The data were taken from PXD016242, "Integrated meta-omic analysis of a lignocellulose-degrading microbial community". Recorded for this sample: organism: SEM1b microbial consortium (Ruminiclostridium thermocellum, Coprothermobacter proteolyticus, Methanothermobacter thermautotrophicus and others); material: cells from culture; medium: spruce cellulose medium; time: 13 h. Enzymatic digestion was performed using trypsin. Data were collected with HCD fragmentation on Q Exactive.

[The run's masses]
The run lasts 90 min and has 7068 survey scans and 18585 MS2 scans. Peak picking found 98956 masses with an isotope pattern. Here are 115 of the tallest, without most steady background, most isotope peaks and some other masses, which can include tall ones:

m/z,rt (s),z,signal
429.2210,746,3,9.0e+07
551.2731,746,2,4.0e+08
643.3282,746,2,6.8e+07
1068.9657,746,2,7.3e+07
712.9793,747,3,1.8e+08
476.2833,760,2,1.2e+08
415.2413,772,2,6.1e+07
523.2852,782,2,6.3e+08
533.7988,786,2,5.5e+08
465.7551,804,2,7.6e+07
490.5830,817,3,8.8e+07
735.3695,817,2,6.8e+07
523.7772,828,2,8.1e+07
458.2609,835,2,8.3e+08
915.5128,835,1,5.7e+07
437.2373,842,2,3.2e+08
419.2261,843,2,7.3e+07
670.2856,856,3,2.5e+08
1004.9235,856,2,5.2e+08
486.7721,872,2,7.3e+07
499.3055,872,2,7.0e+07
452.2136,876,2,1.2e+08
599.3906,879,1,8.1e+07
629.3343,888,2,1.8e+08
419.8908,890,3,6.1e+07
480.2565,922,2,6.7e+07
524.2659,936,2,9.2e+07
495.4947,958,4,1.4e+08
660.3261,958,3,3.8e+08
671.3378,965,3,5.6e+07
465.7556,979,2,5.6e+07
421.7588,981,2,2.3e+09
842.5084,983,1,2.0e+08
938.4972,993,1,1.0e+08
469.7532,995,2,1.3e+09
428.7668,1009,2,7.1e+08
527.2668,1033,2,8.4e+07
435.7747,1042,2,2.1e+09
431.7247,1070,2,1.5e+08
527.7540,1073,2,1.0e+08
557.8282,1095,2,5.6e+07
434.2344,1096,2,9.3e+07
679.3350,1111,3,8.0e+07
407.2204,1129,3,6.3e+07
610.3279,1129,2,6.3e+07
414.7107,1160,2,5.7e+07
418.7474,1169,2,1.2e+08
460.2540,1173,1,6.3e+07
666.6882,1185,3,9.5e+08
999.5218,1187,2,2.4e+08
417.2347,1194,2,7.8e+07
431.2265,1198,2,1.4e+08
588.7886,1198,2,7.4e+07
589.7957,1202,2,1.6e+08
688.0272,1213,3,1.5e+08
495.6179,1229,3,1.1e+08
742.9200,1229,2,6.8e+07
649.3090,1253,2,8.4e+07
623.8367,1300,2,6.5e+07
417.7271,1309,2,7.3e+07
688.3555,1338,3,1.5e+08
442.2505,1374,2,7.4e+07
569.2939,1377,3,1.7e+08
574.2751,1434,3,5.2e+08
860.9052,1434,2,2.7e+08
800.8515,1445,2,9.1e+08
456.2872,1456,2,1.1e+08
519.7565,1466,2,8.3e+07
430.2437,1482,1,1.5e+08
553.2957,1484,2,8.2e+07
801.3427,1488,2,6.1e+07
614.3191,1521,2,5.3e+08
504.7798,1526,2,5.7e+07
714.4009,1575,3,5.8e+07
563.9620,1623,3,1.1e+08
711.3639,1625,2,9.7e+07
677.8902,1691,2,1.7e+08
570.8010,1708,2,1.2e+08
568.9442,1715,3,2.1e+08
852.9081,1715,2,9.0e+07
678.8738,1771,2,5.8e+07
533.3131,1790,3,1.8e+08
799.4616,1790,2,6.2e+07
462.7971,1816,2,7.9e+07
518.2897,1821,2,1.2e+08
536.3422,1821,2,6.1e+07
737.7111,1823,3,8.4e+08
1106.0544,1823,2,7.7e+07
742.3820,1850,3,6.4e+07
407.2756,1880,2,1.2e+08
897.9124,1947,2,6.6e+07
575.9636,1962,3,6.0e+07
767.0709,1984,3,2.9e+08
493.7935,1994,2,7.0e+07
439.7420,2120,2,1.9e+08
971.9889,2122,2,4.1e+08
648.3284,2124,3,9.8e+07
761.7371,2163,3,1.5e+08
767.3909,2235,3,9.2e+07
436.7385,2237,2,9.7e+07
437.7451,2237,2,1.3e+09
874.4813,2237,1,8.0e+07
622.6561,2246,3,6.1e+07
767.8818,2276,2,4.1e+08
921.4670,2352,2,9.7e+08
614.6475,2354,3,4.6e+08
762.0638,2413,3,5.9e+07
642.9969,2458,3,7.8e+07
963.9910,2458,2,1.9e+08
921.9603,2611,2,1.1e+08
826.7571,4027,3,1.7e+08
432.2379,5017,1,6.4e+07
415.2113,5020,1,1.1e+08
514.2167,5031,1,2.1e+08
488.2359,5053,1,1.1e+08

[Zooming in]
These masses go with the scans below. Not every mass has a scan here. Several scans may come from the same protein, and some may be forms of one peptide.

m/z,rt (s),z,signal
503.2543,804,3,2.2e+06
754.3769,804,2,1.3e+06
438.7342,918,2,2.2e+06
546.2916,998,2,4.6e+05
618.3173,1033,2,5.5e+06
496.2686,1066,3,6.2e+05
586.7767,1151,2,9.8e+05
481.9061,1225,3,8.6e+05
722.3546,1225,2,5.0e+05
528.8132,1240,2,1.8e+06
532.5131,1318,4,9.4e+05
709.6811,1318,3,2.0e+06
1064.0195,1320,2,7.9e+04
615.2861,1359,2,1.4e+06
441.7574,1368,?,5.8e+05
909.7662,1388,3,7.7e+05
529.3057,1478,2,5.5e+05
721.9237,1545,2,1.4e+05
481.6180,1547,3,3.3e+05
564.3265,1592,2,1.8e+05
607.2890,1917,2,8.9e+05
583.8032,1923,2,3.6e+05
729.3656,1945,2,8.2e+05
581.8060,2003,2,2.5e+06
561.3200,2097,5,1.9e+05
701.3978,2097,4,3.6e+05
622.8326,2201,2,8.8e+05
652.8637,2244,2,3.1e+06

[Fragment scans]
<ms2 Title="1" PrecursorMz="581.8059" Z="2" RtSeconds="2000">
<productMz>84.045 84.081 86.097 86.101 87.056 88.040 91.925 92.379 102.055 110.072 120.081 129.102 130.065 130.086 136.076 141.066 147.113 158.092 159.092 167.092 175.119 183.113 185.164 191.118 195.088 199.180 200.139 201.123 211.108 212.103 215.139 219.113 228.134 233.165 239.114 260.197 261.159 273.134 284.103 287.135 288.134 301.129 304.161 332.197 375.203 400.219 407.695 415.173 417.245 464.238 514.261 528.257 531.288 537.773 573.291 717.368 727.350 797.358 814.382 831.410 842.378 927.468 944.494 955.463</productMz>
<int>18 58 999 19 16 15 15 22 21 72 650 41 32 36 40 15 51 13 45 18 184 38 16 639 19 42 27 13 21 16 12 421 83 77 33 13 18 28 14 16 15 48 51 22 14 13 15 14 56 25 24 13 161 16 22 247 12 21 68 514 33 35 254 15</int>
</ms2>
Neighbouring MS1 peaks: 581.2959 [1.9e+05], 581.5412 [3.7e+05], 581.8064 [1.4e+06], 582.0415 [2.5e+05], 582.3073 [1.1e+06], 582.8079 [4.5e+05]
Assignment: AFINWNLER
Conf.: firm
Other possibilities: none close
Source protein: GCN5-related N-acetyltransferase (Cthe_0233, A3DBZ3, Acetivibrio thermocellus)
Fragment annotation: 86.097 -> imm(L/I) | 120.081 -> imm(F) | 191.118 -> a2 | 831.410 -> y6 | 219.113 -> b2 | 944.494 -> y7 | 717.368 -> y5 | 175.119 -> y1 | 531.288 -> y4 | 228.134 -> IN internal | 233.165 -> FI-28 internal | 814.382 -> y6-17 | 417.245 -> y3 | 304.161 -> y2 | 301.129 -> NW internal | 159.092 -> imm(W) | 927.468 -> y7-17 | 273.134 -> NW-28 internal | 200.139 -> IN-28 internal | 464.238 -> y7-17^2+ | 514.261 -> y4-17 | 332.197 -> b3 | 573.291 -> precursor-17^2+ | 102.055 -> imm(E) | 261.159 -> FI internal | 84.045 -> imm(E-18) | 87.056 -> imm(N) | 287.135 -> y2-17 | 537.773 -> y8-17^2+ | 407.695 -> y6-17^2+ | 375.203 -> FIN internal | 415.173 -> NWN internal | 528.257 -> INWN internal | 158.092 -> y1-17 | 400.219 -> y3-17

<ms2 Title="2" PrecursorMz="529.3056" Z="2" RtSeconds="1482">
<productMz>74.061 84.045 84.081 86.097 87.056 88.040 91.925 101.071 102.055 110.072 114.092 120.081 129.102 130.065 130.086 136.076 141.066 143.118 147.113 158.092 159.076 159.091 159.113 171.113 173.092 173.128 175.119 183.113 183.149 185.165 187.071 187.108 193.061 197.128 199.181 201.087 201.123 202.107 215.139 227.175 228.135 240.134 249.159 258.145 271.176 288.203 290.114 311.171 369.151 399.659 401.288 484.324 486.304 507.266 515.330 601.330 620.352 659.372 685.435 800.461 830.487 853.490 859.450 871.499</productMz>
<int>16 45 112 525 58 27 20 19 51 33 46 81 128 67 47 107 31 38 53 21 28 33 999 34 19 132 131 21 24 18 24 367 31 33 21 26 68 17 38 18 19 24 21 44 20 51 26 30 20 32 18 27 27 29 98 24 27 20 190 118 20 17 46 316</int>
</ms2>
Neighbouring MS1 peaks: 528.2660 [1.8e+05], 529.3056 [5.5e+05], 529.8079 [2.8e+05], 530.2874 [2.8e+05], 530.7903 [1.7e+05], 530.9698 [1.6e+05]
Assignment: SVAN(deam)GINIIR
Conf.: firm
Other possibilities: none close
Source protein: Conserved carboxylase region (Cthe_0701, A3DDA7, Acetivibrio thermocellus)
Fragment annotation: 159.113 -> a2 | 86.097 -> imm(L/I) | 187.108 -> b2 | 871.499 -> y8 | 685.435 -> y6 | 175.119 -> y1 | 800.461 -> y7 | 515.330 -> y4 | 87.056 -> imm(N) | 288.203 -> y2 | 258.145 -> b3 | 143.118 -> VA-28 internal | 171.113 -> VA internal | 159.076 -> AN(deam)-28 internal | 187.071 -> AN(deam) internal | 240.134 -> b3-18 | 199.181 -> II-28 internal | 158.092 -> y1-17 | 271.176 -> y2-17 | 228.135 -> IN internal | 401.288 -> y3 | 227.175 -> II internal

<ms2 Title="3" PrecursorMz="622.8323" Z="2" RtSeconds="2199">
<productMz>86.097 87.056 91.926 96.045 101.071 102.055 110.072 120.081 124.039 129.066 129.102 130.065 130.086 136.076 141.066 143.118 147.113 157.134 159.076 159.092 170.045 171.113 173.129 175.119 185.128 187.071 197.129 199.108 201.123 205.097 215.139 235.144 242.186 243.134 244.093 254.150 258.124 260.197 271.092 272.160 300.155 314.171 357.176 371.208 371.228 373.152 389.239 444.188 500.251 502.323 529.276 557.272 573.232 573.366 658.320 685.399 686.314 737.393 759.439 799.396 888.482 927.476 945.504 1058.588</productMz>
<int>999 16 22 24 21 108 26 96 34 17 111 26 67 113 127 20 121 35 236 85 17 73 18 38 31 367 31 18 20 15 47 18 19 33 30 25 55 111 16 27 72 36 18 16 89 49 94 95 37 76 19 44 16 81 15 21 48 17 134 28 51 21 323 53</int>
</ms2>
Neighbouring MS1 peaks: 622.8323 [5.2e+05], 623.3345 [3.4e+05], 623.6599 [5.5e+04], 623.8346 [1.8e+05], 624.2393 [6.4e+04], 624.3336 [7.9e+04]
Assignment: GEIGEWAIELK
Conf.: firm
Other possibilities: none close
Source protein: GCN5-related N-acetyltransferase (Cthe_0233, A3DBZ3, Acetivibrio thermocellus)
Fragment annotation: 86.097 -> imm(L/I) | 187.071 -> b2 | 945.504 -> y8 | 159.076 -> a2 | 759.439 -> y6 | 147.113 -> y1 | 129.102 -> y1-18 | 260.197 -> y2 | 102.055 -> imm(E) | 444.188 -> GEWA internal | 389.239 -> y3 | 371.228 -> y3-18 | 159.092 -> imm(W) | 573.366 -> y5 | 502.323 -> y4 | 171.113 -> IG internal | 300.155 -> b3 | 130.086 -> y1-17 | 258.124 -> WA internal | 1058.588 -> y9 | 888.482 -> y7 | 373.152 -> GEW internal | 215.139 -> EI-28 internal | 500.251 -> EWAI internal | 314.171 -> AIE internal | 157.134 -> AI-28 internal | 243.134 -> EI internal | 185.128 -> AI internal | 272.160 -> a3 | 143.118 -> IG-28 internal | 242.186 -> y2-18 | 357.176 -> b4 | 371.208 -> WAI internal

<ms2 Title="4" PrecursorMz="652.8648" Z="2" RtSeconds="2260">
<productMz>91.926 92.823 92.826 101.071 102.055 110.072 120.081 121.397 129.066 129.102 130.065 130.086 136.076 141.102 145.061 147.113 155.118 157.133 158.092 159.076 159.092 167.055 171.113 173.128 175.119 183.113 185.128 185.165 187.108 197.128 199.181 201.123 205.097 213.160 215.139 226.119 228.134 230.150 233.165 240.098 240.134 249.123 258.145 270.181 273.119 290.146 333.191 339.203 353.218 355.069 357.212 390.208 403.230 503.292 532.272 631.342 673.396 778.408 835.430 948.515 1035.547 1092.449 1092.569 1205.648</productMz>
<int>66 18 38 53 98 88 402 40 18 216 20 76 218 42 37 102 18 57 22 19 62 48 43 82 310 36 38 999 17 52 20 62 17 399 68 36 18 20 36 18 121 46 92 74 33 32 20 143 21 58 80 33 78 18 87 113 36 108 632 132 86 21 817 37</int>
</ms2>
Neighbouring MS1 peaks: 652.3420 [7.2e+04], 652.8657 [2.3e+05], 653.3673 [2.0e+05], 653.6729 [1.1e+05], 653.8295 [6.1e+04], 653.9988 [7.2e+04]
Assignment: VIGSIGFVELDR
Conf.: firm
Other possibilities: none close
Source protein: GCN5-related N-acetyltransferase (Cthe_0233, A3DBZ3, Acetivibrio thermocellus)
Fragment annotation: 185.165 -> a2 | 1092.569 -> y10 | 835.430 -> y7 | 120.081 -> imm(F) | 213.160 -> b2 | 175.119 -> y1 | 339.203 -> b4-18 | 948.515 -> y8 | 240.134 -> IGS-18 internal | 631.342 -> y5 | 778.408 -> y6 | 102.055 -> imm(E) | 258.145 -> IGS internal | 532.272 -> y4 | 1035.547 -> y9 | 173.128 -> SI-28 internal | 357.212 -> b4 | 403.230 -> y3 | 270.181 -> b3 | 201.123 -> SI internal | 171.113 -> IG internal | 145.061 -> GS internal | 1205.648 -> y11 | 183.113 -> SI-18 internal | 273.119 -> y2-17 | 290.146 -> y2 | 158.092 -> y1-17 | 205.097 -> GF internal

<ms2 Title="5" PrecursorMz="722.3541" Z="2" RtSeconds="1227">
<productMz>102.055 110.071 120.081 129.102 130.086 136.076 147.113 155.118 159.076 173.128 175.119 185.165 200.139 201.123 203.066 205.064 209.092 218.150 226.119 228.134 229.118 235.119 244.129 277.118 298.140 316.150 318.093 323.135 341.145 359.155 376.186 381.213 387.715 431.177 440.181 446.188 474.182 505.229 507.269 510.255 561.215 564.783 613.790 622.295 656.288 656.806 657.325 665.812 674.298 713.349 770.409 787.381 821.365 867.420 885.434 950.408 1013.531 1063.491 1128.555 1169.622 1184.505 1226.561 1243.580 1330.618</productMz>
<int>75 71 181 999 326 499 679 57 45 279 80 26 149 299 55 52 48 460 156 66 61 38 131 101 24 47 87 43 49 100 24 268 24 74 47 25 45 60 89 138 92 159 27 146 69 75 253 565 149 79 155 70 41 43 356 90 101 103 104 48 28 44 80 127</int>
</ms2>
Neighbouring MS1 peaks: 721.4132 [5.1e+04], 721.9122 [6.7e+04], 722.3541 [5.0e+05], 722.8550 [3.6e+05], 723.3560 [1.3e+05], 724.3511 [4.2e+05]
Assignment: ISDDKDIFEYAK
Conf.: firm
Other possibilities: none close
Source protein: GCN5-related N-acetyltransferase (Cthe_0233, A3DBZ3, Acetivibrio thermocellus)
Fragment annotation: 129.102 -> y1-18 | 147.113 -> y1 | 665.812 -> y11^2+ | 136.076 -> imm(Y) | 218.150 -> y2 | 885.434 -> y7 | 130.086 -> y1-17 | 201.123 -> b2 | 173.128 -> a2 | 381.213 -> y3 | 657.325 -> y5 | 120.081 -> imm(F) | 564.783 -> y9^2+ | 770.409 -> y6 | 200.139 -> y2-18 | 674.298 -> b6 | 622.295 -> y10^2+ | 510.255 -> y4 | 244.129 -> DK internal | 1330.618 -> y11 | 1128.555 -> y9 | 1063.491 -> b9 | 277.118 -> FE internal | 1013.531 -> y8 | 359.155 -> DDK internal | 507.269 -> y8^2+ | 318.093 -> SDD internal | 1243.580 -> y10 | 713.349 -> precursor-18^2+ | 102.055 -> imm(E) | 656.806 -> y11-18^2+ | 431.177 -> b4 | 787.381 -> b7 | 656.288 -> b6-18 | 229.118 -> DI internal | 505.229 -> DIFE internal | 203.066 -> SD internal | 316.150 -> b3 | 440.181 -> FEY internal | 474.182 -> DDKD internal | 1226.561 -> b10 | 867.420 -> y7-18 | 446.188 -> SDDK internal | 376.186 -> DIF internal | 298.140 -> b3-18

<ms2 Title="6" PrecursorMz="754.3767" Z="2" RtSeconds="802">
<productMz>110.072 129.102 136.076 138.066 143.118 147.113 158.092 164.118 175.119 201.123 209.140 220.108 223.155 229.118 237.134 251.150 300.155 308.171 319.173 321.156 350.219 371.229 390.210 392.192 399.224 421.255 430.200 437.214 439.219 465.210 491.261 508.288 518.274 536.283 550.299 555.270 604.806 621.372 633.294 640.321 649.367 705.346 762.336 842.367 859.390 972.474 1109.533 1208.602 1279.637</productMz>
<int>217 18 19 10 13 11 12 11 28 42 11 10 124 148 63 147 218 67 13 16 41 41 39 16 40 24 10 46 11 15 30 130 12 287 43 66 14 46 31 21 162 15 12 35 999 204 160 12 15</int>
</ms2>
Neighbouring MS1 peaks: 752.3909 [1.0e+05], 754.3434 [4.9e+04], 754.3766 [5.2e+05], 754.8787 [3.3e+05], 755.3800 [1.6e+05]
Assignment: VEAVHIPENEASGR
Conf.: firm
Other possibilities: none close
Source protein: GCN5-related N-acetyltransferase (Cthe_0233, A3DBZ3, Acetivibrio thermocellus)
Fragment annotation: 859.390 -> y8 | 536.283 -> b5 | 300.155 -> b3 | 110.072 -> imm(H) | 972.474 -> y9 | 649.367 -> b6 | 1109.533 -> y10 | 229.118 -> b2 | 251.150 -> HI internal | 508.288 -> a5 | 223.155 -> HI-28 internal | 308.171 -> AVH internal | 555.270 -> y10^2+ | 237.134 -> VH internal | 437.214 -> EAVH internal | 621.372 -> a6 | 201.123 -> a2 | 350.219 -> VHI internal | 371.229 -> a4 | 399.224 -> b4 | 390.210 -> y4 | 842.367 -> y8-17 | 633.294 -> y6 | 175.119 -> y1 | 421.255 -> AVHI internal | 640.321 -> y12^2+ | 1279.637 -> y12 | 604.806 -> y11^2+ | 319.173 -> y3 | 518.274 -> b5-18 | 762.336 -> y7 | 1208.602 -> y11 | 158.092 -> y1-17 | 209.140 -> VH-28 internal | 430.200 -> y8^2+

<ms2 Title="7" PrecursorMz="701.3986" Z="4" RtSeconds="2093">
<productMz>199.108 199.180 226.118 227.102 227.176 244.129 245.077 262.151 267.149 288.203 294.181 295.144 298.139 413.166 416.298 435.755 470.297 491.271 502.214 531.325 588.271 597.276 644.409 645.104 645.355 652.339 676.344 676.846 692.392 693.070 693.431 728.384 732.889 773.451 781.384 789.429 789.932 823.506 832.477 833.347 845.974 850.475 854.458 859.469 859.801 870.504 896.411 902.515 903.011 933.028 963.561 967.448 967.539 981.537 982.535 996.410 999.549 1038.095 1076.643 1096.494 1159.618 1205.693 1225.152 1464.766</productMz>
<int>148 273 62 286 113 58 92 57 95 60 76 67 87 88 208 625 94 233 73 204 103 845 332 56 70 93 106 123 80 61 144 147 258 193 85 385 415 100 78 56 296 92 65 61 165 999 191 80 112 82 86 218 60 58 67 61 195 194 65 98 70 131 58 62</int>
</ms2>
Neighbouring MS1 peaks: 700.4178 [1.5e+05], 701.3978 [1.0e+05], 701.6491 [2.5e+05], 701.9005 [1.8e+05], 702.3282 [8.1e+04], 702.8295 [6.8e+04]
Assignment: ILKDEEPITVRPADLIEPELDKIR
Conf.: firm
Other possibilities: none close
Source protein: Conserved carboxylase region (Cthe_0701, A3DDA7, Acetivibrio thermocellus)
Fragment annotation: 870.504 -> y7 | 435.755 -> y7^2+ | 789.932 -> b14^2+ 13C | 789.429 -> b14^2+ | 644.409 -> y5 | 845.974 -> b15^2+ | 227.102 -> EP internal | 199.180 -> a2 | 491.271 -> y8-18^2+ | 416.298 -> y3 | 531.325 -> y4 | 999.549 -> y8 | 1038.095 -> y18^2+ | 773.451 -> y6 | 859.801 -> y22^3+ 13C | 199.108 -> EP-28 internal | 728.384 -> b6 | 227.176 -> b2 | 903.011 -> b16^2+ 13C | 470.297 -> b4 | 245.077 -> DE internal | 933.028 -> y16^2+ | 902.515 -> b16^2+ | 502.214 -> KDEE internal | 982.535 -> y8-18 13C | 859.469 -> y22^3+ | 288.203 -> y2 | 244.129 -> KD internal | 981.537 -> y8-18

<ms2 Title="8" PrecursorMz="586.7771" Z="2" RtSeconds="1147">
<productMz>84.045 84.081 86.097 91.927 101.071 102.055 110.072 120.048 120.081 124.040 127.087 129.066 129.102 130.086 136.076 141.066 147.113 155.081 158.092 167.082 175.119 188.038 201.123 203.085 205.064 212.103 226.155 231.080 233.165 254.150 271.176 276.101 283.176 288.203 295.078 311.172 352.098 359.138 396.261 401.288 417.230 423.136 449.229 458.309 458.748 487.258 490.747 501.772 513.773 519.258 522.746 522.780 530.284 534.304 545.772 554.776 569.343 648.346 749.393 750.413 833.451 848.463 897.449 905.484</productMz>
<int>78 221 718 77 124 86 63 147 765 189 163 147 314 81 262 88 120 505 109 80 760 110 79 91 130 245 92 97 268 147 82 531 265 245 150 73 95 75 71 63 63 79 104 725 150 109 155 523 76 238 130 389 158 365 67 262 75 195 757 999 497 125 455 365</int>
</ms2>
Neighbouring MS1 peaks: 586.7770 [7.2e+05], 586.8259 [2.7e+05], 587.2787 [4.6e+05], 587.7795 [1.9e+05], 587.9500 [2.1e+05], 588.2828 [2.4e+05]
Assignment: AGM(ox)M(ox)YEGLLR
Conf.: firm
Other possibilities: none close
Source protein: GCN5-related N-acetyltransferase (Cthe_0233, A3DBZ3, Acetivibrio thermocellus)
Fragment annotation: 750.413 -> y6 | 175.119 -> y1 | 458.309 -> y4 | 86.097 -> imm(L/I) | 276.101 -> b3 | 833.451 -> y7-64 | 897.449 -> y7 | 136.076 -> imm(Y) | 554.776 -> precursor-64^2+ | 212.103 -> b3-64 | 288.203 -> y2 | 490.747 -> y8-64^2+ | 129.066 -> b2 | 522.746 -> y8^2+ | 101.071 -> a2 | 158.092 -> y1-17 | 449.229 -> y7^2+ | 352.098 -> GM(ox)M(ox) internal | 102.055 -> imm(E) | 271.176 -> y2-17 | 423.136 -> b4 | 84.045 -> imm(E-18) | 569.343 -> y5-18 | 359.138 -> b4-64 | 401.288 -> y3 | 417.230 -> y7-64^2+

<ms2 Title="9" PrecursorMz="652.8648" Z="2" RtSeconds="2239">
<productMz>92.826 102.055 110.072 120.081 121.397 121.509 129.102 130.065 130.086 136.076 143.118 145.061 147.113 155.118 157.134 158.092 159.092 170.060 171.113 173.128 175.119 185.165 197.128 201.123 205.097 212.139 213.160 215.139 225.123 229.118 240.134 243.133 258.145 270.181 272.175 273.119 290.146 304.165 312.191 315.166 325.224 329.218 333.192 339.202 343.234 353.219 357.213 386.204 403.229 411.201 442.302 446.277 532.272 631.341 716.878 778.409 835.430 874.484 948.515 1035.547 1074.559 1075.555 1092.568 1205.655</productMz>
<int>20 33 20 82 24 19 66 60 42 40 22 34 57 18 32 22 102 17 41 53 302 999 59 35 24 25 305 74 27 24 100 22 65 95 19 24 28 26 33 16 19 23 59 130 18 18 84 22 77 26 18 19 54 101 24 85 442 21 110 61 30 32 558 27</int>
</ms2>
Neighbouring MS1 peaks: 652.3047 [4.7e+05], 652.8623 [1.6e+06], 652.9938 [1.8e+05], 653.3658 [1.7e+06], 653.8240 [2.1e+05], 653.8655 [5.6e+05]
The same precursor as scan 4 and at about the same time. Recurring here: that scan's y4, y5, y6, y7, y8, y9, y10 and y11.
Assignment: VIGSIGFVELDR
Conf.: firm
Other possibilities: none close
Source protein: GCN5-related N-acetyltransferase (Cthe_0233, A3DBZ3, Acetivibrio thermocellus)
Fragment annotation: 185.165 -> a2 | 1092.568 -> y10 | 835.430 -> y7 | 213.160 -> b2 | 175.119 -> y1 | 339.202 -> b4-18 | 948.515 -> y8 | 631.341 -> y5 | 240.134 -> IGS-18 internal | 270.181 -> b3 | 778.409 -> y6 | 357.213 -> b4 | 120.081 -> imm(F) | 403.229 -> y3 | 215.139 -> EL-28 internal | 258.145 -> IGS internal | 1035.547 -> y9 | 532.272 -> y4 | 173.128 -> SI-28 internal | 171.113 -> IG internal | 201.123 -> SI internal | 145.061 -> GS internal | 102.055 -> imm(E) | 1075.555 -> y10-18 13C | 1074.559 -> y10-18 | 290.146 -> y2 | 1205.655 -> y11 | 225.123 -> EL-18 internal | 304.165 -> GFV internal | 205.097 -> GF internal | 229.118 -> VE internal | 273.119 -> y2-17 | 329.218 -> a4 | 386.204 -> y3-17 | 158.092 -> y1-17 | 243.133 -> EL internal | 143.118 -> IG-28 internal | 315.166 -> GSIG internal

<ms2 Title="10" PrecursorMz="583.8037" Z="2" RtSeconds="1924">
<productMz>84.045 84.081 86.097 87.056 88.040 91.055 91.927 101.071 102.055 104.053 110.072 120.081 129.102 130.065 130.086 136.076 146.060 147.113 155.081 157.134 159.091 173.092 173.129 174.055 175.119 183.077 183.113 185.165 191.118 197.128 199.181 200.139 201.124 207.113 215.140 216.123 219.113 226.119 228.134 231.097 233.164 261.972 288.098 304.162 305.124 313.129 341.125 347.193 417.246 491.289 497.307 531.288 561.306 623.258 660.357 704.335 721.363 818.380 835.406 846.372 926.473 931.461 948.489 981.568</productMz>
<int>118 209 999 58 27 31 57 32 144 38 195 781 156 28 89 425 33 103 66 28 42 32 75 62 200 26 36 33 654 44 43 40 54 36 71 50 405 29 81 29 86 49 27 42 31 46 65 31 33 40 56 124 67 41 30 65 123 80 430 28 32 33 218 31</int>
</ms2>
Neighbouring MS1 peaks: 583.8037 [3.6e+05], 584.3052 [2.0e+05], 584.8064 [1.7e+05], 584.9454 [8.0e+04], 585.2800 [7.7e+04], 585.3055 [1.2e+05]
Compared with scan 1, this peptide measures about 4.00 Da heavier. Recurring here: that scan's b2, y1, y2, y3 and y4. Shifted by that mass: that scan's y5 to 721.363, y6 to 835.406, y7 to 948.489.
Assignment: AFINW(kyn)NLER
Conf.: good
Other possibilities: none close
Source protein: GCN5-related N-acetyltransferase (Cthe_0233, A3DBZ3, Acetivibrio thermocellus)
Fragment annotation: 86.097 -> imm(L/I) | 120.081 -> imm(F) | 191.118 -> a2 | 835.406 -> y6 | 219.113 -> b2 | 948.489 -> y7 | 175.119 -> y1 | 102.055 -> imm(E) | 531.288 -> y4 | 721.363 -> y5 | 84.045 -> imm(E-18) | 228.134 -> IN internal | 818.380 -> y6-17 | 704.335 -> y5-17 | 87.056 -> imm(N) | 304.162 -> y2 | 159.091 -> imm(W) | 200.139 -> IN-28 internal | 417.246 -> y3 | 931.461 -> y7-17 | 305.124 -> NW(kyn) internal

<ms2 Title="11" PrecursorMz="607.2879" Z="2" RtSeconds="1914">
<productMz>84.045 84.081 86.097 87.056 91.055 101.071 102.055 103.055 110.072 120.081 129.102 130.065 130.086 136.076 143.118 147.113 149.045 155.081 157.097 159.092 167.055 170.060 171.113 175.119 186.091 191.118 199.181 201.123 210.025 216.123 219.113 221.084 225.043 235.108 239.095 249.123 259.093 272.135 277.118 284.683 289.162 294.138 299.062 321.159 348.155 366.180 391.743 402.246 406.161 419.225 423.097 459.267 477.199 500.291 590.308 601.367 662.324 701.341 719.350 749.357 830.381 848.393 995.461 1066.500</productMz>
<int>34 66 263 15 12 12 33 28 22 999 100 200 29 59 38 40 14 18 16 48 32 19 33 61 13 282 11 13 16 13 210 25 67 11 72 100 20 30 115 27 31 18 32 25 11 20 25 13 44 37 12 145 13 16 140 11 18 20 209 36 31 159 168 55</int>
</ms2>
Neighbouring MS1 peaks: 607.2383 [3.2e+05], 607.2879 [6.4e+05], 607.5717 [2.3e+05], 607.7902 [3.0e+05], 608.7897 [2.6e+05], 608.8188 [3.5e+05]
Assignment: FAFEEMGLNR
Conf.: firm
Other possibilities: none close
Source protein: GCN5-related N-acetyltransferase (Cthe_0233, A3DBZ3, Acetivibrio thermocellus)
Fragment annotation: 120.081 -> imm(F) | 191.118 -> a2 | 86.097 -> imm(L/I) | 219.113 -> b2 | 719.350 -> y6 | 995.461 -> y8 | 848.393 -> y7 | 459.267 -> y4 | 590.308 -> y5 | 277.118 -> FE internal | 249.123 -> FE-28 internal | 175.119 -> y1 | 1066.500 -> y9 | 406.161 -> FEE internal | 143.118 -> GL-28 internal | 84.045 -> imm(E-18) | 102.055 -> imm(E) | 171.113 -> GL internal | 830.381 -> y7-18 | 289.162 -> y2 | 272.135 -> y2-17 | 366.180 -> b3 | 259.093 -> EE internal | 701.341 -> y6-18 | 87.056 -> imm(N) | 402.246 -> y3 | 477.199 -> AFEE internal | 348.155 -> AFE internal

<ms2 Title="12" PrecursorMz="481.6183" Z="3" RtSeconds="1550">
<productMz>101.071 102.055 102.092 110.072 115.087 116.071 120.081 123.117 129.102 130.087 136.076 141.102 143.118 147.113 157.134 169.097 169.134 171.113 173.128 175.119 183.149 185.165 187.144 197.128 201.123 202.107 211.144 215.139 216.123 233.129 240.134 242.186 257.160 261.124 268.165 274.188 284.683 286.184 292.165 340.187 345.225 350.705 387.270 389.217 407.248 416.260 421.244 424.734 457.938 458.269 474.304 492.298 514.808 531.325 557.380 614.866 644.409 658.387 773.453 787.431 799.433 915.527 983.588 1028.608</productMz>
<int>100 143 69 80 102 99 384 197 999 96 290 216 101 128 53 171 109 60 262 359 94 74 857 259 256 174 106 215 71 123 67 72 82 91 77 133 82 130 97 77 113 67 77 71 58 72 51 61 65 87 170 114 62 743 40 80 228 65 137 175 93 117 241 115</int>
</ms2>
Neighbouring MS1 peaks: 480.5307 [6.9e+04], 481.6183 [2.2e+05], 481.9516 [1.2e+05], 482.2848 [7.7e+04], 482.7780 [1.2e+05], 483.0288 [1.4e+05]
Assignment: APYKPLELGSLVR
Conf.: firm
Other possibilities: none close
Source protein: Uncharacterized protein (Cthe_1034, A3DE87, Acetivibrio thermocellus)
Fragment annotation: 531.325 -> y5 | 175.119 -> y1 | 136.076 -> imm(Y) | 983.588 -> y9 | 644.409 -> y6 | 141.102 -> a2 | 169.097 -> b2 | 474.304 -> y4 | 102.055 -> imm(E) | 773.453 -> y7 | 274.188 -> y2 | 492.298 -> y9^2+ | 799.433 -> b7 | 458.269 -> y12^3+ 13C | 257.160 -> y2-17 | 387.270 -> y3 | 340.187 -> PLE internal | 389.217 -> PYK internal | 457.938 -> y12^3+

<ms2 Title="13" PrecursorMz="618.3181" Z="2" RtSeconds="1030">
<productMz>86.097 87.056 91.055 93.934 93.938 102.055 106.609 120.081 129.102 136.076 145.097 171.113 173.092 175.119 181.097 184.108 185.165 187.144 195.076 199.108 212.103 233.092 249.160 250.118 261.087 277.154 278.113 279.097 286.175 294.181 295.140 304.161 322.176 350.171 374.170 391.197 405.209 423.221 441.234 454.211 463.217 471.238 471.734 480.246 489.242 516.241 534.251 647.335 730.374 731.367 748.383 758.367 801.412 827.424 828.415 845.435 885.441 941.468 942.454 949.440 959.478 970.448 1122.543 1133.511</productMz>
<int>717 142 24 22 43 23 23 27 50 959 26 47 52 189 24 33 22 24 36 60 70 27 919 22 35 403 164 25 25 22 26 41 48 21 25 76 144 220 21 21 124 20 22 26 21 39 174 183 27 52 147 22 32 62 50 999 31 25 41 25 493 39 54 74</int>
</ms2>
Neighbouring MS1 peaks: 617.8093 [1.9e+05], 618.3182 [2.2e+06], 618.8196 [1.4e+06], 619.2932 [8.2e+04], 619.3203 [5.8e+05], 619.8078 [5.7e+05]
Assignment: LYNPTLETER
Conf.: firm
Other possibilities: none close
Source protein: GCN5-related N-acetyltransferase (Cthe_0233, A3DBZ3, Acetivibrio thermocellus)
Fragment annotation: 845.435 -> y7 | 136.076 -> imm(Y) | 249.160 -> a2 | 86.097 -> imm(L/I) | 959.478 -> y8 | 277.154 -> b2 | 423.221 -> y7^2+ | 175.119 -> y1 | 647.335 -> y5 | 534.251 -> y4 | 278.113 -> YN internal | 748.383 -> y6 | 405.209 -> y3 | 87.056 -> imm(N) | 391.197 -> b3 | 212.103 -> NP internal | 827.424 -> y7-18 | 199.108 -> PT internal | 1122.543 -> y9 | 828.415 -> y7-17 | 171.113 -> PT-28 internal | 304.161 -> y2 | 942.454 -> y8-17 | 516.241 -> y4-18 | 184.108 -> NP-28 internal | 730.374 -> y6-18 | 480.246 -> y8^2+ | 374.170 -> b3-17 | 941.468 -> y8-18 | 181.097 -> PT-18 internal | 102.055 -> imm(E) | 250.118 -> YN-28 internal | 471.734 -> y8-17^2+ | 441.234 -> PTLE internal | 471.238 -> y8-18^2+

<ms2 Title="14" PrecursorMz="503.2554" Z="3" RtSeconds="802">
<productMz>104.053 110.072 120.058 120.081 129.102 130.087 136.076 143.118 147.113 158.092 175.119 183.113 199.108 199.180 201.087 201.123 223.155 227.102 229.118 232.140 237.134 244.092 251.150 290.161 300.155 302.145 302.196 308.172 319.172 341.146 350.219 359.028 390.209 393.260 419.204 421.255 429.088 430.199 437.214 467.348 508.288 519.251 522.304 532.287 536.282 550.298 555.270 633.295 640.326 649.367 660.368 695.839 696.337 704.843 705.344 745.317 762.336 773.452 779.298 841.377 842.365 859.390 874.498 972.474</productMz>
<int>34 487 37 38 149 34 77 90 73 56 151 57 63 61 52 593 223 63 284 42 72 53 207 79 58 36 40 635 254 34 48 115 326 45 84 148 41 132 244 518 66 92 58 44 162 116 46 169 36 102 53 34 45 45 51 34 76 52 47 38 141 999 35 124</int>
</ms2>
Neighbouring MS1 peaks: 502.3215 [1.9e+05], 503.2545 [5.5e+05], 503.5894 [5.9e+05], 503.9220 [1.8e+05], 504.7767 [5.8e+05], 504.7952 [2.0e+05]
Same neutral mass as scan 6, in a different charge state and at about the same time. The peaks in common include scan 6's y4, y6, y7, y8, y8^2+, y9, y10^2+ and y12^2+.
Assignment: VEAVHIPENEASGR
Conf.: firm
Other possibilities: none close
Source protein: GCN5-related N-acetyltransferase (Cthe_0233, A3DBZ3, Acetivibrio thermocellus)
Fragment annotation: 859.390 -> y8 | 308.172 -> AVH internal | 201.123 -> a2 | 110.072 -> imm(H) | 390.209 -> y4 | 229.118 -> b2 | 319.172 -> y3 | 437.214 -> EAVH internal | 223.155 -> HI-28 internal | 251.150 -> HI internal | 633.295 -> y6 | 536.282 -> b5 | 175.119 -> y1 | 421.255 -> AVHI internal | 842.365 -> y8-17 | 430.199 -> y8^2+ | 972.474 -> y9 | 649.367 -> b6 | 519.251 -> y5 | 762.336 -> y7 | 237.134 -> VH internal | 508.288 -> a5 | 199.108 -> PE-28 internal | 227.102 -> PE internal | 300.155 -> b3 | 158.092 -> y1-17 | 244.092 -> EN internal | 201.087 -> EA internal | 705.344 -> y13^2+ 13C | 350.219 -> VHI internal | 555.270 -> y10^2+ | 704.843 -> y13^2+ | 696.337 -> y13-17^2+ | 232.140 -> y2 | 841.377 -> y8-18 | 640.326 -> y12^2+ | 302.145 -> y3-17 | 695.839 -> y13-18^2+ | 341.146 -> PEN internal | 745.317 -> y7-17

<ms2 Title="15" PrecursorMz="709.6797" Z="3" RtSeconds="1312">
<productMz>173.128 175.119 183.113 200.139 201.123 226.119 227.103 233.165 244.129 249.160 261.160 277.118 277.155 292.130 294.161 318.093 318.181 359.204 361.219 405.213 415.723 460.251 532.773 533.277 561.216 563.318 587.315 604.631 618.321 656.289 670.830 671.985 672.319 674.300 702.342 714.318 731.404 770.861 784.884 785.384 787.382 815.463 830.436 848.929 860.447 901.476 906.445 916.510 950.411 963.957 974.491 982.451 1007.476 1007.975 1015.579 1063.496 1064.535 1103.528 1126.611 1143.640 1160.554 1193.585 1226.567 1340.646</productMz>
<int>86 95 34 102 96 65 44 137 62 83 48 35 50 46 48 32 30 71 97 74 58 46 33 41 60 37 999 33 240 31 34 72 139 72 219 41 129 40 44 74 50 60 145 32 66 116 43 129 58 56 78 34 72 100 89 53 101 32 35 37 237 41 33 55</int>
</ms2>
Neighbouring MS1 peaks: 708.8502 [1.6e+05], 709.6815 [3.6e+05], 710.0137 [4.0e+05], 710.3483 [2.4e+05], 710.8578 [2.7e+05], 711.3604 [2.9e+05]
Against scan 5, the neutral mass is about 683.32 Da heavier. The peaks in common include scan 5's b2, b6, b7, b9 and b10. Shifted by that mass: scan 5's y1 to 830.436 (y7 here), y2 to 901.476 (y8 here), y3 to 1064.535 (y9 here), y4 to 1193.585 (y10 here), y5 to 1340.646 (y11 here).
Assignment: ISDDKDIFEYAKDPEVSR
Conf.: firm
Other possibilities: none close
Source protein: GCN5-related N-acetyltransferase (Cthe_0233, A3DBZ3, Acetivibrio thermocellus)
Fragment annotation: 587.315 -> y5 | 702.342 -> y6 | 830.436 -> y7 | 672.319 -> y17^3+ 13C | 233.165 -> IF-28 internal | 901.476 -> y8 | 200.139 -> AK internal | 1064.535 -> y9 | 1007.975 -> y17^2+ 13C | 361.219 -> y3 | 201.123 -> b2 | 175.119 -> y1 | 173.128 -> a2 | 785.384 -> y13^2+ 13C | 674.300 -> b6 | 671.985 -> y17^3+ | 1007.476 -> y17^2+ | 244.129 -> DK internal | 415.723 -> y7^2+ | 963.957 -> y16^2+ | 1340.646 -> y11 | 1063.496 -> b9 | 787.382 -> b7 | 294.161 -> y5^2+ | 261.160 -> IF internal | 227.103 -> PE internal | 784.884 -> y13^2+ | 906.445 -> y15^2+ | 533.277 -> y9^2+ 13C | 1193.585 -> y10 | 770.861 -> b13^2+ | 277.118 -> FE internal | 183.113 -> b2-18 | 670.830 -> y11^2+ | 604.631 -> y15^3+ | 1226.567 -> b10 | 532.773 -> y9^2+ | 318.093 -> SDD internal | 848.929 -> y14^2+ | 656.289 -> b6-18

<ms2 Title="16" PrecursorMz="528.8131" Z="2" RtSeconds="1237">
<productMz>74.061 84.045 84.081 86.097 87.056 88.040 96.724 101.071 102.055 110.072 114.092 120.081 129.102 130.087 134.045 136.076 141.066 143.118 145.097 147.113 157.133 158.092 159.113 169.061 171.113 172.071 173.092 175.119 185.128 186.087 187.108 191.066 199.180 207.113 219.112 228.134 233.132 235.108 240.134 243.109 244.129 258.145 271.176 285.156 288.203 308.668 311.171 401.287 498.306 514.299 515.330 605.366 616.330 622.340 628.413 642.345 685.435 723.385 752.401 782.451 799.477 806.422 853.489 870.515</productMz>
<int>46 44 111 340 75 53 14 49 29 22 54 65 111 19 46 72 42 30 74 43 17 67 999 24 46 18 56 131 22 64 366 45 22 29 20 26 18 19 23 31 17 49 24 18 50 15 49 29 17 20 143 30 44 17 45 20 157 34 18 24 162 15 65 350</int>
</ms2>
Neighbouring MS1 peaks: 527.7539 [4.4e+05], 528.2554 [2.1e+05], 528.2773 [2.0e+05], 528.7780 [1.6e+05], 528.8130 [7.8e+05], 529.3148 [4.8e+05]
Relative to scan 2, this peptide measures about 0.99 Da lighter. Shared peaks include scan 2's b2, b3, y1, y2, y3, y4 and y6. Shifted by that mass: that scan's y7 to 799.477, y8 to 870.515.
Assignment: SVANGINIIR
Conf.: firm
Other possibilities: none close
Source protein: Conserved carboxylase region (Cthe_0701, A3DDA7, Acetivibrio thermocellus)
Fragment annotation: 159.113 -> a2 | 187.108 -> b2 | 870.515 -> y8 | 86.097 -> imm(L/I) | 799.477 -> y7 | 685.435 -> y6 | 515.330 -> y4 | 175.119 -> y1 | 87.056 -> imm(N) | 158.092 -> y1-17 | 853.489 -> y8-17 | 186.087 -> AN internal | 288.203 -> y2 | 258.145 -> b3 | 171.113 -> VA internal | 628.413 -> y5 | 243.109 -> ANG internal | 143.118 -> VA-28 internal | 401.287 -> y3 | 228.134 -> IN internal | 271.176 -> y2-17 | 782.451 -> y7-17 | 240.134 -> b3-18 | 285.156 -> VAN internal | 172.071 -> NG internal | 498.306 -> y4-17

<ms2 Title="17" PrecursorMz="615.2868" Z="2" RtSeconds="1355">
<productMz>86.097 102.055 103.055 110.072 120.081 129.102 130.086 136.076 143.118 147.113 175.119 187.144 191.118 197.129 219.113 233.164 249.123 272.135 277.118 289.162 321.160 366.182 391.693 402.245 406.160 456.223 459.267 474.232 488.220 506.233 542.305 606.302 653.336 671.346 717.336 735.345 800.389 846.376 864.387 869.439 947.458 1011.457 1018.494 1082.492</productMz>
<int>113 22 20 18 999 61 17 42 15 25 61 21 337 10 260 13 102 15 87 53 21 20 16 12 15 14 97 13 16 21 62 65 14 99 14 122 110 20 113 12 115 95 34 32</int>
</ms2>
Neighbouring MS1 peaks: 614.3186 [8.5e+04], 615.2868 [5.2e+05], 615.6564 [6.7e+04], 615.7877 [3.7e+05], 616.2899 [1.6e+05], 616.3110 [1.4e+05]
Relative to scan 11, the neutral mass is about 16.00 Da heavier. Recurring here: that scan's b2, b3, y1, y2, y3 and y4. Moved by the same mass: scan 11's y5 to 606.302, y6 to 735.345, y7 to 864.387, y8 to 1011.457, y9 to 1082.492.
Assignment: FAFEEM(ox)GLNR
Conf.: firm
Other possibilities: none close
Source protein: GCN5-related N-acetyltransferase (Cthe_0233, A3DBZ3, Acetivibrio thermocellus)
Fragment annotation: 120.081 -> imm(F) | 191.118 -> a2 | 219.113 -> b2 | 735.345 -> y6 | 947.458 -> y8-64 | 86.097 -> imm(L/I) | 864.387 -> y7 | 800.389 -> y7-64 | 249.123 -> FE-28 internal | 671.346 -> y6-64 | 459.267 -> y4 | 1011.457 -> y8 | 277.118 -> FE internal | 606.302 -> y5 | 542.305 -> y5-64 | 175.119 -> y1 | 289.162 -> y2 | 1018.494 -> y9-64 | 1082.492 -> y9 | 102.055 -> imm(E) | 506.233 -> y8^2+ | 366.182 -> b3 | 846.376 -> y7-18 | 272.135 -> y2-17 | 406.160 -> FEE internal | 717.336 -> y6-18 | 474.232 -> y8-64^2+ | 402.245 -> y3

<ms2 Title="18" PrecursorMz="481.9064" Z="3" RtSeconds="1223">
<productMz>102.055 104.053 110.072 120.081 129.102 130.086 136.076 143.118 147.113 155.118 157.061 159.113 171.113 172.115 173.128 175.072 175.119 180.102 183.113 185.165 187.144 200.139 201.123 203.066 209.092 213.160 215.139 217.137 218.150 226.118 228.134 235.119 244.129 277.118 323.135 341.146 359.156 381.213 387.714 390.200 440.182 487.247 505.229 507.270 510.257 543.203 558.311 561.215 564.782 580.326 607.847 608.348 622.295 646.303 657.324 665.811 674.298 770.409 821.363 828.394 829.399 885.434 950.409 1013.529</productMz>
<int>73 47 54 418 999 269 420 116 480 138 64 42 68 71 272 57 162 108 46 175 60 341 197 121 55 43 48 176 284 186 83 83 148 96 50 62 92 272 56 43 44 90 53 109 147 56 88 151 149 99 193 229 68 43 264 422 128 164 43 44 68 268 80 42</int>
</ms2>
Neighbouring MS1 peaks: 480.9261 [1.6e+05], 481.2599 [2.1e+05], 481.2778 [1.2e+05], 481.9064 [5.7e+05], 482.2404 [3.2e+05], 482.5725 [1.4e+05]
Same neutral mass as scan 5, at another charge and at about the same time. Shared peaks include that scan's y5, y6, y7, y8, y8^2+, y9^2+, y10^2+ and y11^2+.
Assignment: ISDDKDIFEYAK
Conf.: firm
Other possibilities: none close
Source protein: GCN5-related N-acetyltransferase (Cthe_0233, A3DBZ3, Acetivibrio thermocellus)
Fragment annotation: 129.102 -> y1-18 | 147.113 -> y1 | 665.811 -> y11^2+ | 136.076 -> imm(Y) | 120.081 -> imm(F) | 200.139 -> y2-18 | 218.150 -> y2 | 381.213 -> y3 | 173.128 -> a2 | 130.086 -> y1-17 | 885.434 -> y7 | 657.324 -> y5 | 201.123 -> b2 | 770.409 -> y6 | 564.782 -> y9^2+ | 244.129 -> DK internal | 510.257 -> y4 | 674.298 -> b6 | 203.066 -> SD internal | 507.270 -> y8^2+ | 277.118 -> FE internal | 359.156 -> DDK internal | 102.055 -> imm(E) | 622.295 -> y10^2+ | 175.072 -> SD-28 internal | 505.229 -> DIFE internal | 183.113 -> b2-18 | 440.182 -> FEY internal | 646.303 -> a6 | 390.200 -> IFE internal | 1013.529 -> y8

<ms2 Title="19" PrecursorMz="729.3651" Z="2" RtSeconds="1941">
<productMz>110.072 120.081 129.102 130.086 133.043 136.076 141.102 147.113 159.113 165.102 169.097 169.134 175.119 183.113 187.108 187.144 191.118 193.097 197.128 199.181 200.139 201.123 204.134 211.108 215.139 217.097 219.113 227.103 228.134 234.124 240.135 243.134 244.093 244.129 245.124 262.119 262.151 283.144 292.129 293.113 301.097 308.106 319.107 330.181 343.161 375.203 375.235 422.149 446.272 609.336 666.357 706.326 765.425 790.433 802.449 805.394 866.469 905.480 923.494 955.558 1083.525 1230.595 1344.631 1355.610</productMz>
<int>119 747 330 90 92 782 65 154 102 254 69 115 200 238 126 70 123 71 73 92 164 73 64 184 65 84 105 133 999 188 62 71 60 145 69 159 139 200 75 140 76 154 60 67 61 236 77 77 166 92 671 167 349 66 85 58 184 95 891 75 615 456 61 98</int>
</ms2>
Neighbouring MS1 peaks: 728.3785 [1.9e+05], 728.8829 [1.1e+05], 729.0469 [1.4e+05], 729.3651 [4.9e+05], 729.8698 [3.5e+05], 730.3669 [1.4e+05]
Assignment: INFC(cam)GTVGYALSR
Conf.: firm
Other possibilities: none close
Source protein: GCN5-related N-acetyltransferase (Cthe_0233, A3DBZ3, Acetivibrio thermocellus)
Fragment annotation: 228.134 -> b2 | 923.494 -> y9 | 136.076 -> imm(Y) | 120.081 -> imm(F) | 666.357 -> y6 | 1083.525 -> y10 | 1230.595 -> y11 | 765.425 -> y7 | 183.113 -> TV-18 internal | 375.203 -> b3 | 175.119 -> y1 | 234.124 -> NF-28 internal | 866.469 -> y8 | 211.108 -> b2-17 | 446.272 -> y4 | 200.139 -> a2 | 262.119 -> NF internal | 308.106 -> FC(cam) internal | 262.151 -> y2 | 905.480 -> y9-18 | 609.336 -> y5 | 133.043 -> imm(C(cam)) | 422.149 -> NFC(cam) internal | 375.235 -> y3 | 301.097 -> C(cam)GT-18 internal | 292.129 -> GYA internal | 201.123 -> TV internal | 245.124 -> y2-17 | 1344.631 -> y12 | 319.107 -> C(cam)GT internal

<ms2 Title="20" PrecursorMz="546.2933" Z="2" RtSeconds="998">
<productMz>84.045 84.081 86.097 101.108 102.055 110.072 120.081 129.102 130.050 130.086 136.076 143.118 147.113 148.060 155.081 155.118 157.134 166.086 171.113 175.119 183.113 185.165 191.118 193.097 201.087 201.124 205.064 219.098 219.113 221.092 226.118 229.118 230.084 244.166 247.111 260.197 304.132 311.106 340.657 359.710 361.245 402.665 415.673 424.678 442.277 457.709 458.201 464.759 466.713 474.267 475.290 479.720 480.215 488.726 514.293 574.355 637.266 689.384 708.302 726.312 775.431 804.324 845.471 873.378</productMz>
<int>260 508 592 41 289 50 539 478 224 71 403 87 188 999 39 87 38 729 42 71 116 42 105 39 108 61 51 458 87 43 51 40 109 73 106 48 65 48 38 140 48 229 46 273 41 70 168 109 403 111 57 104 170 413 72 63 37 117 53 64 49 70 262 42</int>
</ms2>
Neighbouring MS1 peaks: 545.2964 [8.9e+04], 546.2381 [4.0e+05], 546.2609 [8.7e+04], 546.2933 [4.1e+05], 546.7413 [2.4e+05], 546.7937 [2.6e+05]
Assignment: VM(ox)GVDVNTLK
Conf.: firm
Other possibilities: none close
Source protein: Conserved carboxylase region (Cthe_0701, A3DDA7, Acetivibrio thermocellus)
Fragment annotation: 86.097 -> imm(L/I) | 84.081 -> imm(K-17) | 129.102 -> y1-18 | 845.471 -> y8 | 147.113 -> y1 | 689.384 -> y6 | 183.113 -> b2-64 | 247.111 -> b2 | 219.113 -> a2 | 514.293 -> precursor-64^2+ | 130.086 -> y1-17 | 304.132 -> b3 | 574.355 -> y5 | 475.290 -> y4 | 361.245 -> y3 | 260.197 -> y2 | 101.108 -> imm(K)

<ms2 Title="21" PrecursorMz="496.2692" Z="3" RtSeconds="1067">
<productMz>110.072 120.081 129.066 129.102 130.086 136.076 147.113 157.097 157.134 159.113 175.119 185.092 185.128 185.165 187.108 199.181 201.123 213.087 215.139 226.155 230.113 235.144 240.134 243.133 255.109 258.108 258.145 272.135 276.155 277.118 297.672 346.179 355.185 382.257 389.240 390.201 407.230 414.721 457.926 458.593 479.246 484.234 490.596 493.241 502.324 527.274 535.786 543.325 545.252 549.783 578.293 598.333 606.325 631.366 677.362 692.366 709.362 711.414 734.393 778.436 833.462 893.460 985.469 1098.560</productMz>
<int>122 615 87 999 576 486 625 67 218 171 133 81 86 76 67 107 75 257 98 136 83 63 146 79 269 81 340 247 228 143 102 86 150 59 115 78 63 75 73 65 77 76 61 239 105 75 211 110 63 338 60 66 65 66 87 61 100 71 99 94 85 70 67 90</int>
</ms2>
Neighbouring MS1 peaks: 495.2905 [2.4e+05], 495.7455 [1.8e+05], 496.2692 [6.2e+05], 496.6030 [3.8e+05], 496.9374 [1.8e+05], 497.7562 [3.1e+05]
Assignment: IDSP(ox)EKAVELLEK
Conf.: speculative
Other possibilities: EEIQEEVKLLEK, speculative
The fragments do not clearly separate these candidates.
Source protein: Amino acid-binding ACT domain protein (Cthe_0616, A3DD22, Acetivibrio thermocellus), if the peptide is right
Fragment annotation (best match): 129.102 -> y1-18 | 147.113 -> y1 | 130.086 -> y1-17 | 258.145 -> y2-18 | 549.783 -> b10^2+ | 493.241 -> b9^2+ | 276.155 -> y2 | 389.240 -> y3 | 502.324 -> y4 | 1098.560 -> b10 | 484.234 -> b9-18^2+ | 201.123 -> a2 | 985.469 -> b9 | 631.366 -> y5 | 606.325 -> b11^2+ | 490.596 -> precursor-17^3+

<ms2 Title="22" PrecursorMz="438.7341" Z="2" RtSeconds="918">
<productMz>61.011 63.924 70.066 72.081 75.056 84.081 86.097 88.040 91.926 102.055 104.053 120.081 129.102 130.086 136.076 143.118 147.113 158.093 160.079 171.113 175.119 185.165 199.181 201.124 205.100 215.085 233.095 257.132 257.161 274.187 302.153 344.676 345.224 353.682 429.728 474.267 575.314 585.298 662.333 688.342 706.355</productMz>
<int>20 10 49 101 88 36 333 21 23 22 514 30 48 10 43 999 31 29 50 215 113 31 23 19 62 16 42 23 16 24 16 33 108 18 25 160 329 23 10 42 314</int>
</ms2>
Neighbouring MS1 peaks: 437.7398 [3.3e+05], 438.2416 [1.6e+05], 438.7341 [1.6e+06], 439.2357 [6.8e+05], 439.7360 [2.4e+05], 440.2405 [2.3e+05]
Assignment: GIMTEAVR
Conf.: firm
Other possibilities: none close
Source protein: GCN5-related N-acetyltransferase (Cthe_0233, A3DBZ3, Acetivibrio thermocellus)
Fragment annotation: 143.118 -> a2 | 104.053 -> imm(M) | 86.097 -> imm(L/I) | 575.314 -> y5 | 706.355 -> y6 | 171.113 -> b2 | 474.267 -> y4 | 175.119 -> y1 | 345.224 -> y3 | 72.081 -> imm(V) | 205.100 -> MT-28 internal | 233.095 -> MT internal | 688.342 -> y6-18 | 344.676 -> y6-18^2+ | 158.093 -> y1-17 | 429.728 -> precursor-18^2+ | 274.187 -> y2 | 102.055 -> imm(E) | 353.682 -> y6^2+ | 257.161 -> y2-17 | 302.153 -> b3 | 215.085 -> MT-18 internal

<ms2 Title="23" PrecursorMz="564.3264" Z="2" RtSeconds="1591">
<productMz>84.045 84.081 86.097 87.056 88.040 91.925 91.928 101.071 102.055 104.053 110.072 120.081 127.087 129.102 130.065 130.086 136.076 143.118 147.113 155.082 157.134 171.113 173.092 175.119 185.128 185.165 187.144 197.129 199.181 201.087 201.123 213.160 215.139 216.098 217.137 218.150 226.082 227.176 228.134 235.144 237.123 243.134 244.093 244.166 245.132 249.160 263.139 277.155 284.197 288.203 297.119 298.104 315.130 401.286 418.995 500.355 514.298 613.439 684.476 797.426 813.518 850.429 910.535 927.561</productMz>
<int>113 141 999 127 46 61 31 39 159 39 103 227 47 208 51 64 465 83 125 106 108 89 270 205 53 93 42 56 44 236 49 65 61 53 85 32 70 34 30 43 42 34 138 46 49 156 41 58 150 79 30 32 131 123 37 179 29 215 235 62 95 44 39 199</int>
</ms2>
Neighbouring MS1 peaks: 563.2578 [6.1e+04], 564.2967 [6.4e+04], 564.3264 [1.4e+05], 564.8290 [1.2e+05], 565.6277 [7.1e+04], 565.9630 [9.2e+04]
Assignment: AENEALVILR
Conf.: firm
Other possibilities: none close
Source protein: Amino acid-binding ACT domain protein (Cthe_0616, A3DD22, Acetivibrio thermocellus)
Fragment annotation: 86.097 -> imm(L/I) | 173.092 -> a2 | 201.087 -> b2 | 684.476 -> y6 | 613.439 -> y5 | 175.119 -> y1 | 927.561 -> y8 | 500.355 -> y4 | 102.055 -> imm(E) | 284.197 -> ALV internal | 244.093 -> EN internal | 315.130 -> b3 | 87.056 -> imm(N) | 401.286 -> y3 | 84.045 -> imm(E-18) | 157.134 -> AL-28 internal | 813.518 -> y7 | 185.165 -> LV-28 internal | 288.203 -> y2 | 226.082 -> EN-18 internal | 213.160 -> LV internal | 185.128 -> AL internal | 216.098 -> EN-28 internal | 199.181 -> IL-28 internal | 910.535 -> y8-17 | 227.176 -> IL internal | 298.104 -> b3-17 | 297.119 -> b3-18

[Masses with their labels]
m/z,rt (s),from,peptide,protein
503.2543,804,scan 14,VEAVHIPENEASGR,GCN5-related N-acetyltransferase (A3DBZ3)
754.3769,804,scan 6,VEAVHIPENEASGR,GCN5-related N-acetyltransferase (A3DBZ3)
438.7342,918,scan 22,GIMTEAVR,GCN5-related N-acetyltransferase (A3DBZ3)
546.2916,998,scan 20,VM(ox)GVDVNTLK,Conserved carboxylase region (A3DDA7)
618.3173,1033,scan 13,LYNPTLETER,GCN5-related N-acetyltransferase (A3DBZ3)
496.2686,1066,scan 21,IDSP(ox)EKAVELLEK (only a guess),"Amino acid-binding ACT domain protein (A3DD22), if the peptide is right"
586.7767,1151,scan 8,AGM(ox)M(ox)YEGLLR,GCN5-related N-acetyltransferase (A3DBZ3)
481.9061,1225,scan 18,ISDDKDIFEYAK,GCN5-related N-acetyltransferase (A3DBZ3)
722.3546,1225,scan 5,ISDDKDIFEYAK,GCN5-related N-acetyltransferase (A3DBZ3)
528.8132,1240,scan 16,SVANGINIIR,Conserved carboxylase region (A3DDA7)
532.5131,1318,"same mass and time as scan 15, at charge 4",ISDDKDIFEYAKDPEVSR,GCN5-related N-acetyltransferase (A3DBZ3)
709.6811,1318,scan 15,ISDDKDIFEYAKDPEVSR,GCN5-related N-acetyltransferase (A3DBZ3)
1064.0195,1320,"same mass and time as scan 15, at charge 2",ISDDKDIFEYAKDPEVSR,GCN5-related N-acetyltransferase (A3DBZ3)
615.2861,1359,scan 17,FAFEEM(ox)GLNR,GCN5-related N-acetyltransferase (A3DBZ3)
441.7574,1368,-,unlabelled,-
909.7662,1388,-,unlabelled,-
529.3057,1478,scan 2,SVAN(deam)GINIIR,Conserved carboxylase region (A3DDA7)
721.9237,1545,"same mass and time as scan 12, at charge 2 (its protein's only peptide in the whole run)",APYKPLELGSLVR,Uncharacterized protein (A3DE87) (rests on one peptide)
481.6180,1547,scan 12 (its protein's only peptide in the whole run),APYKPLELGSLVR,Uncharacterized protein (A3DE87) (rests on one peptide)
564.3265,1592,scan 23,AENEALVILR,Amino acid-binding ACT domain protein (A3DD22)
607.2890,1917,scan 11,FAFEEMGLNR,GCN5-related N-acetyltransferase (A3DBZ3)
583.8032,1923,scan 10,AFINW(kyn)NLER,GCN5-related N-acetyltransferase (A3DBZ3)
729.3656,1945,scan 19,INFC(cam)GTVGYALSR,GCN5-related N-acetyltransferase (A3DBZ3)
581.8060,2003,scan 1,AFINWNLER,GCN5-related N-acetyltransferase (A3DBZ3)
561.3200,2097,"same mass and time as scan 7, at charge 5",ILKDEEPITVRPADLIEPELDKIR,Conserved carboxylase region (A3DDA7)
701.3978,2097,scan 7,ILKDEEPITVRPADLIEPELDKIR,Conserved carboxylase region (A3DDA7)
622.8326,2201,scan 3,GEIGEWAIELK,GCN5-related N-acetyltransferase (A3DBZ3)
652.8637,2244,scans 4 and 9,VIGSIGFVELDR,GCN5-related N-acetyltransferase (A3DBZ3)

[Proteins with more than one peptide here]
- Scans 1, 3, 4, 5, 6, 8, 9, 10, 11, 13, 14, 15, 17, 18, 19 and 22: 11 peptides of GCN5-related N-acetyltransferase (Cthe_0233, A3DBZ3, Acetivibrio thermocellus). These scans cover residues 9-18, 26-43, 58-66, 70-80, 85-109, 115-122, 127-150 and 155-164 of its 196 residues.
- Scans 2, 7, 16 and 20: 3 peptides of Conserved carboxylase region (Cthe_0701, A3DDA7, Acetivibrio thermocellus). These scans cover residues 105-114, 287-296 and 391-414 of its 465 residues.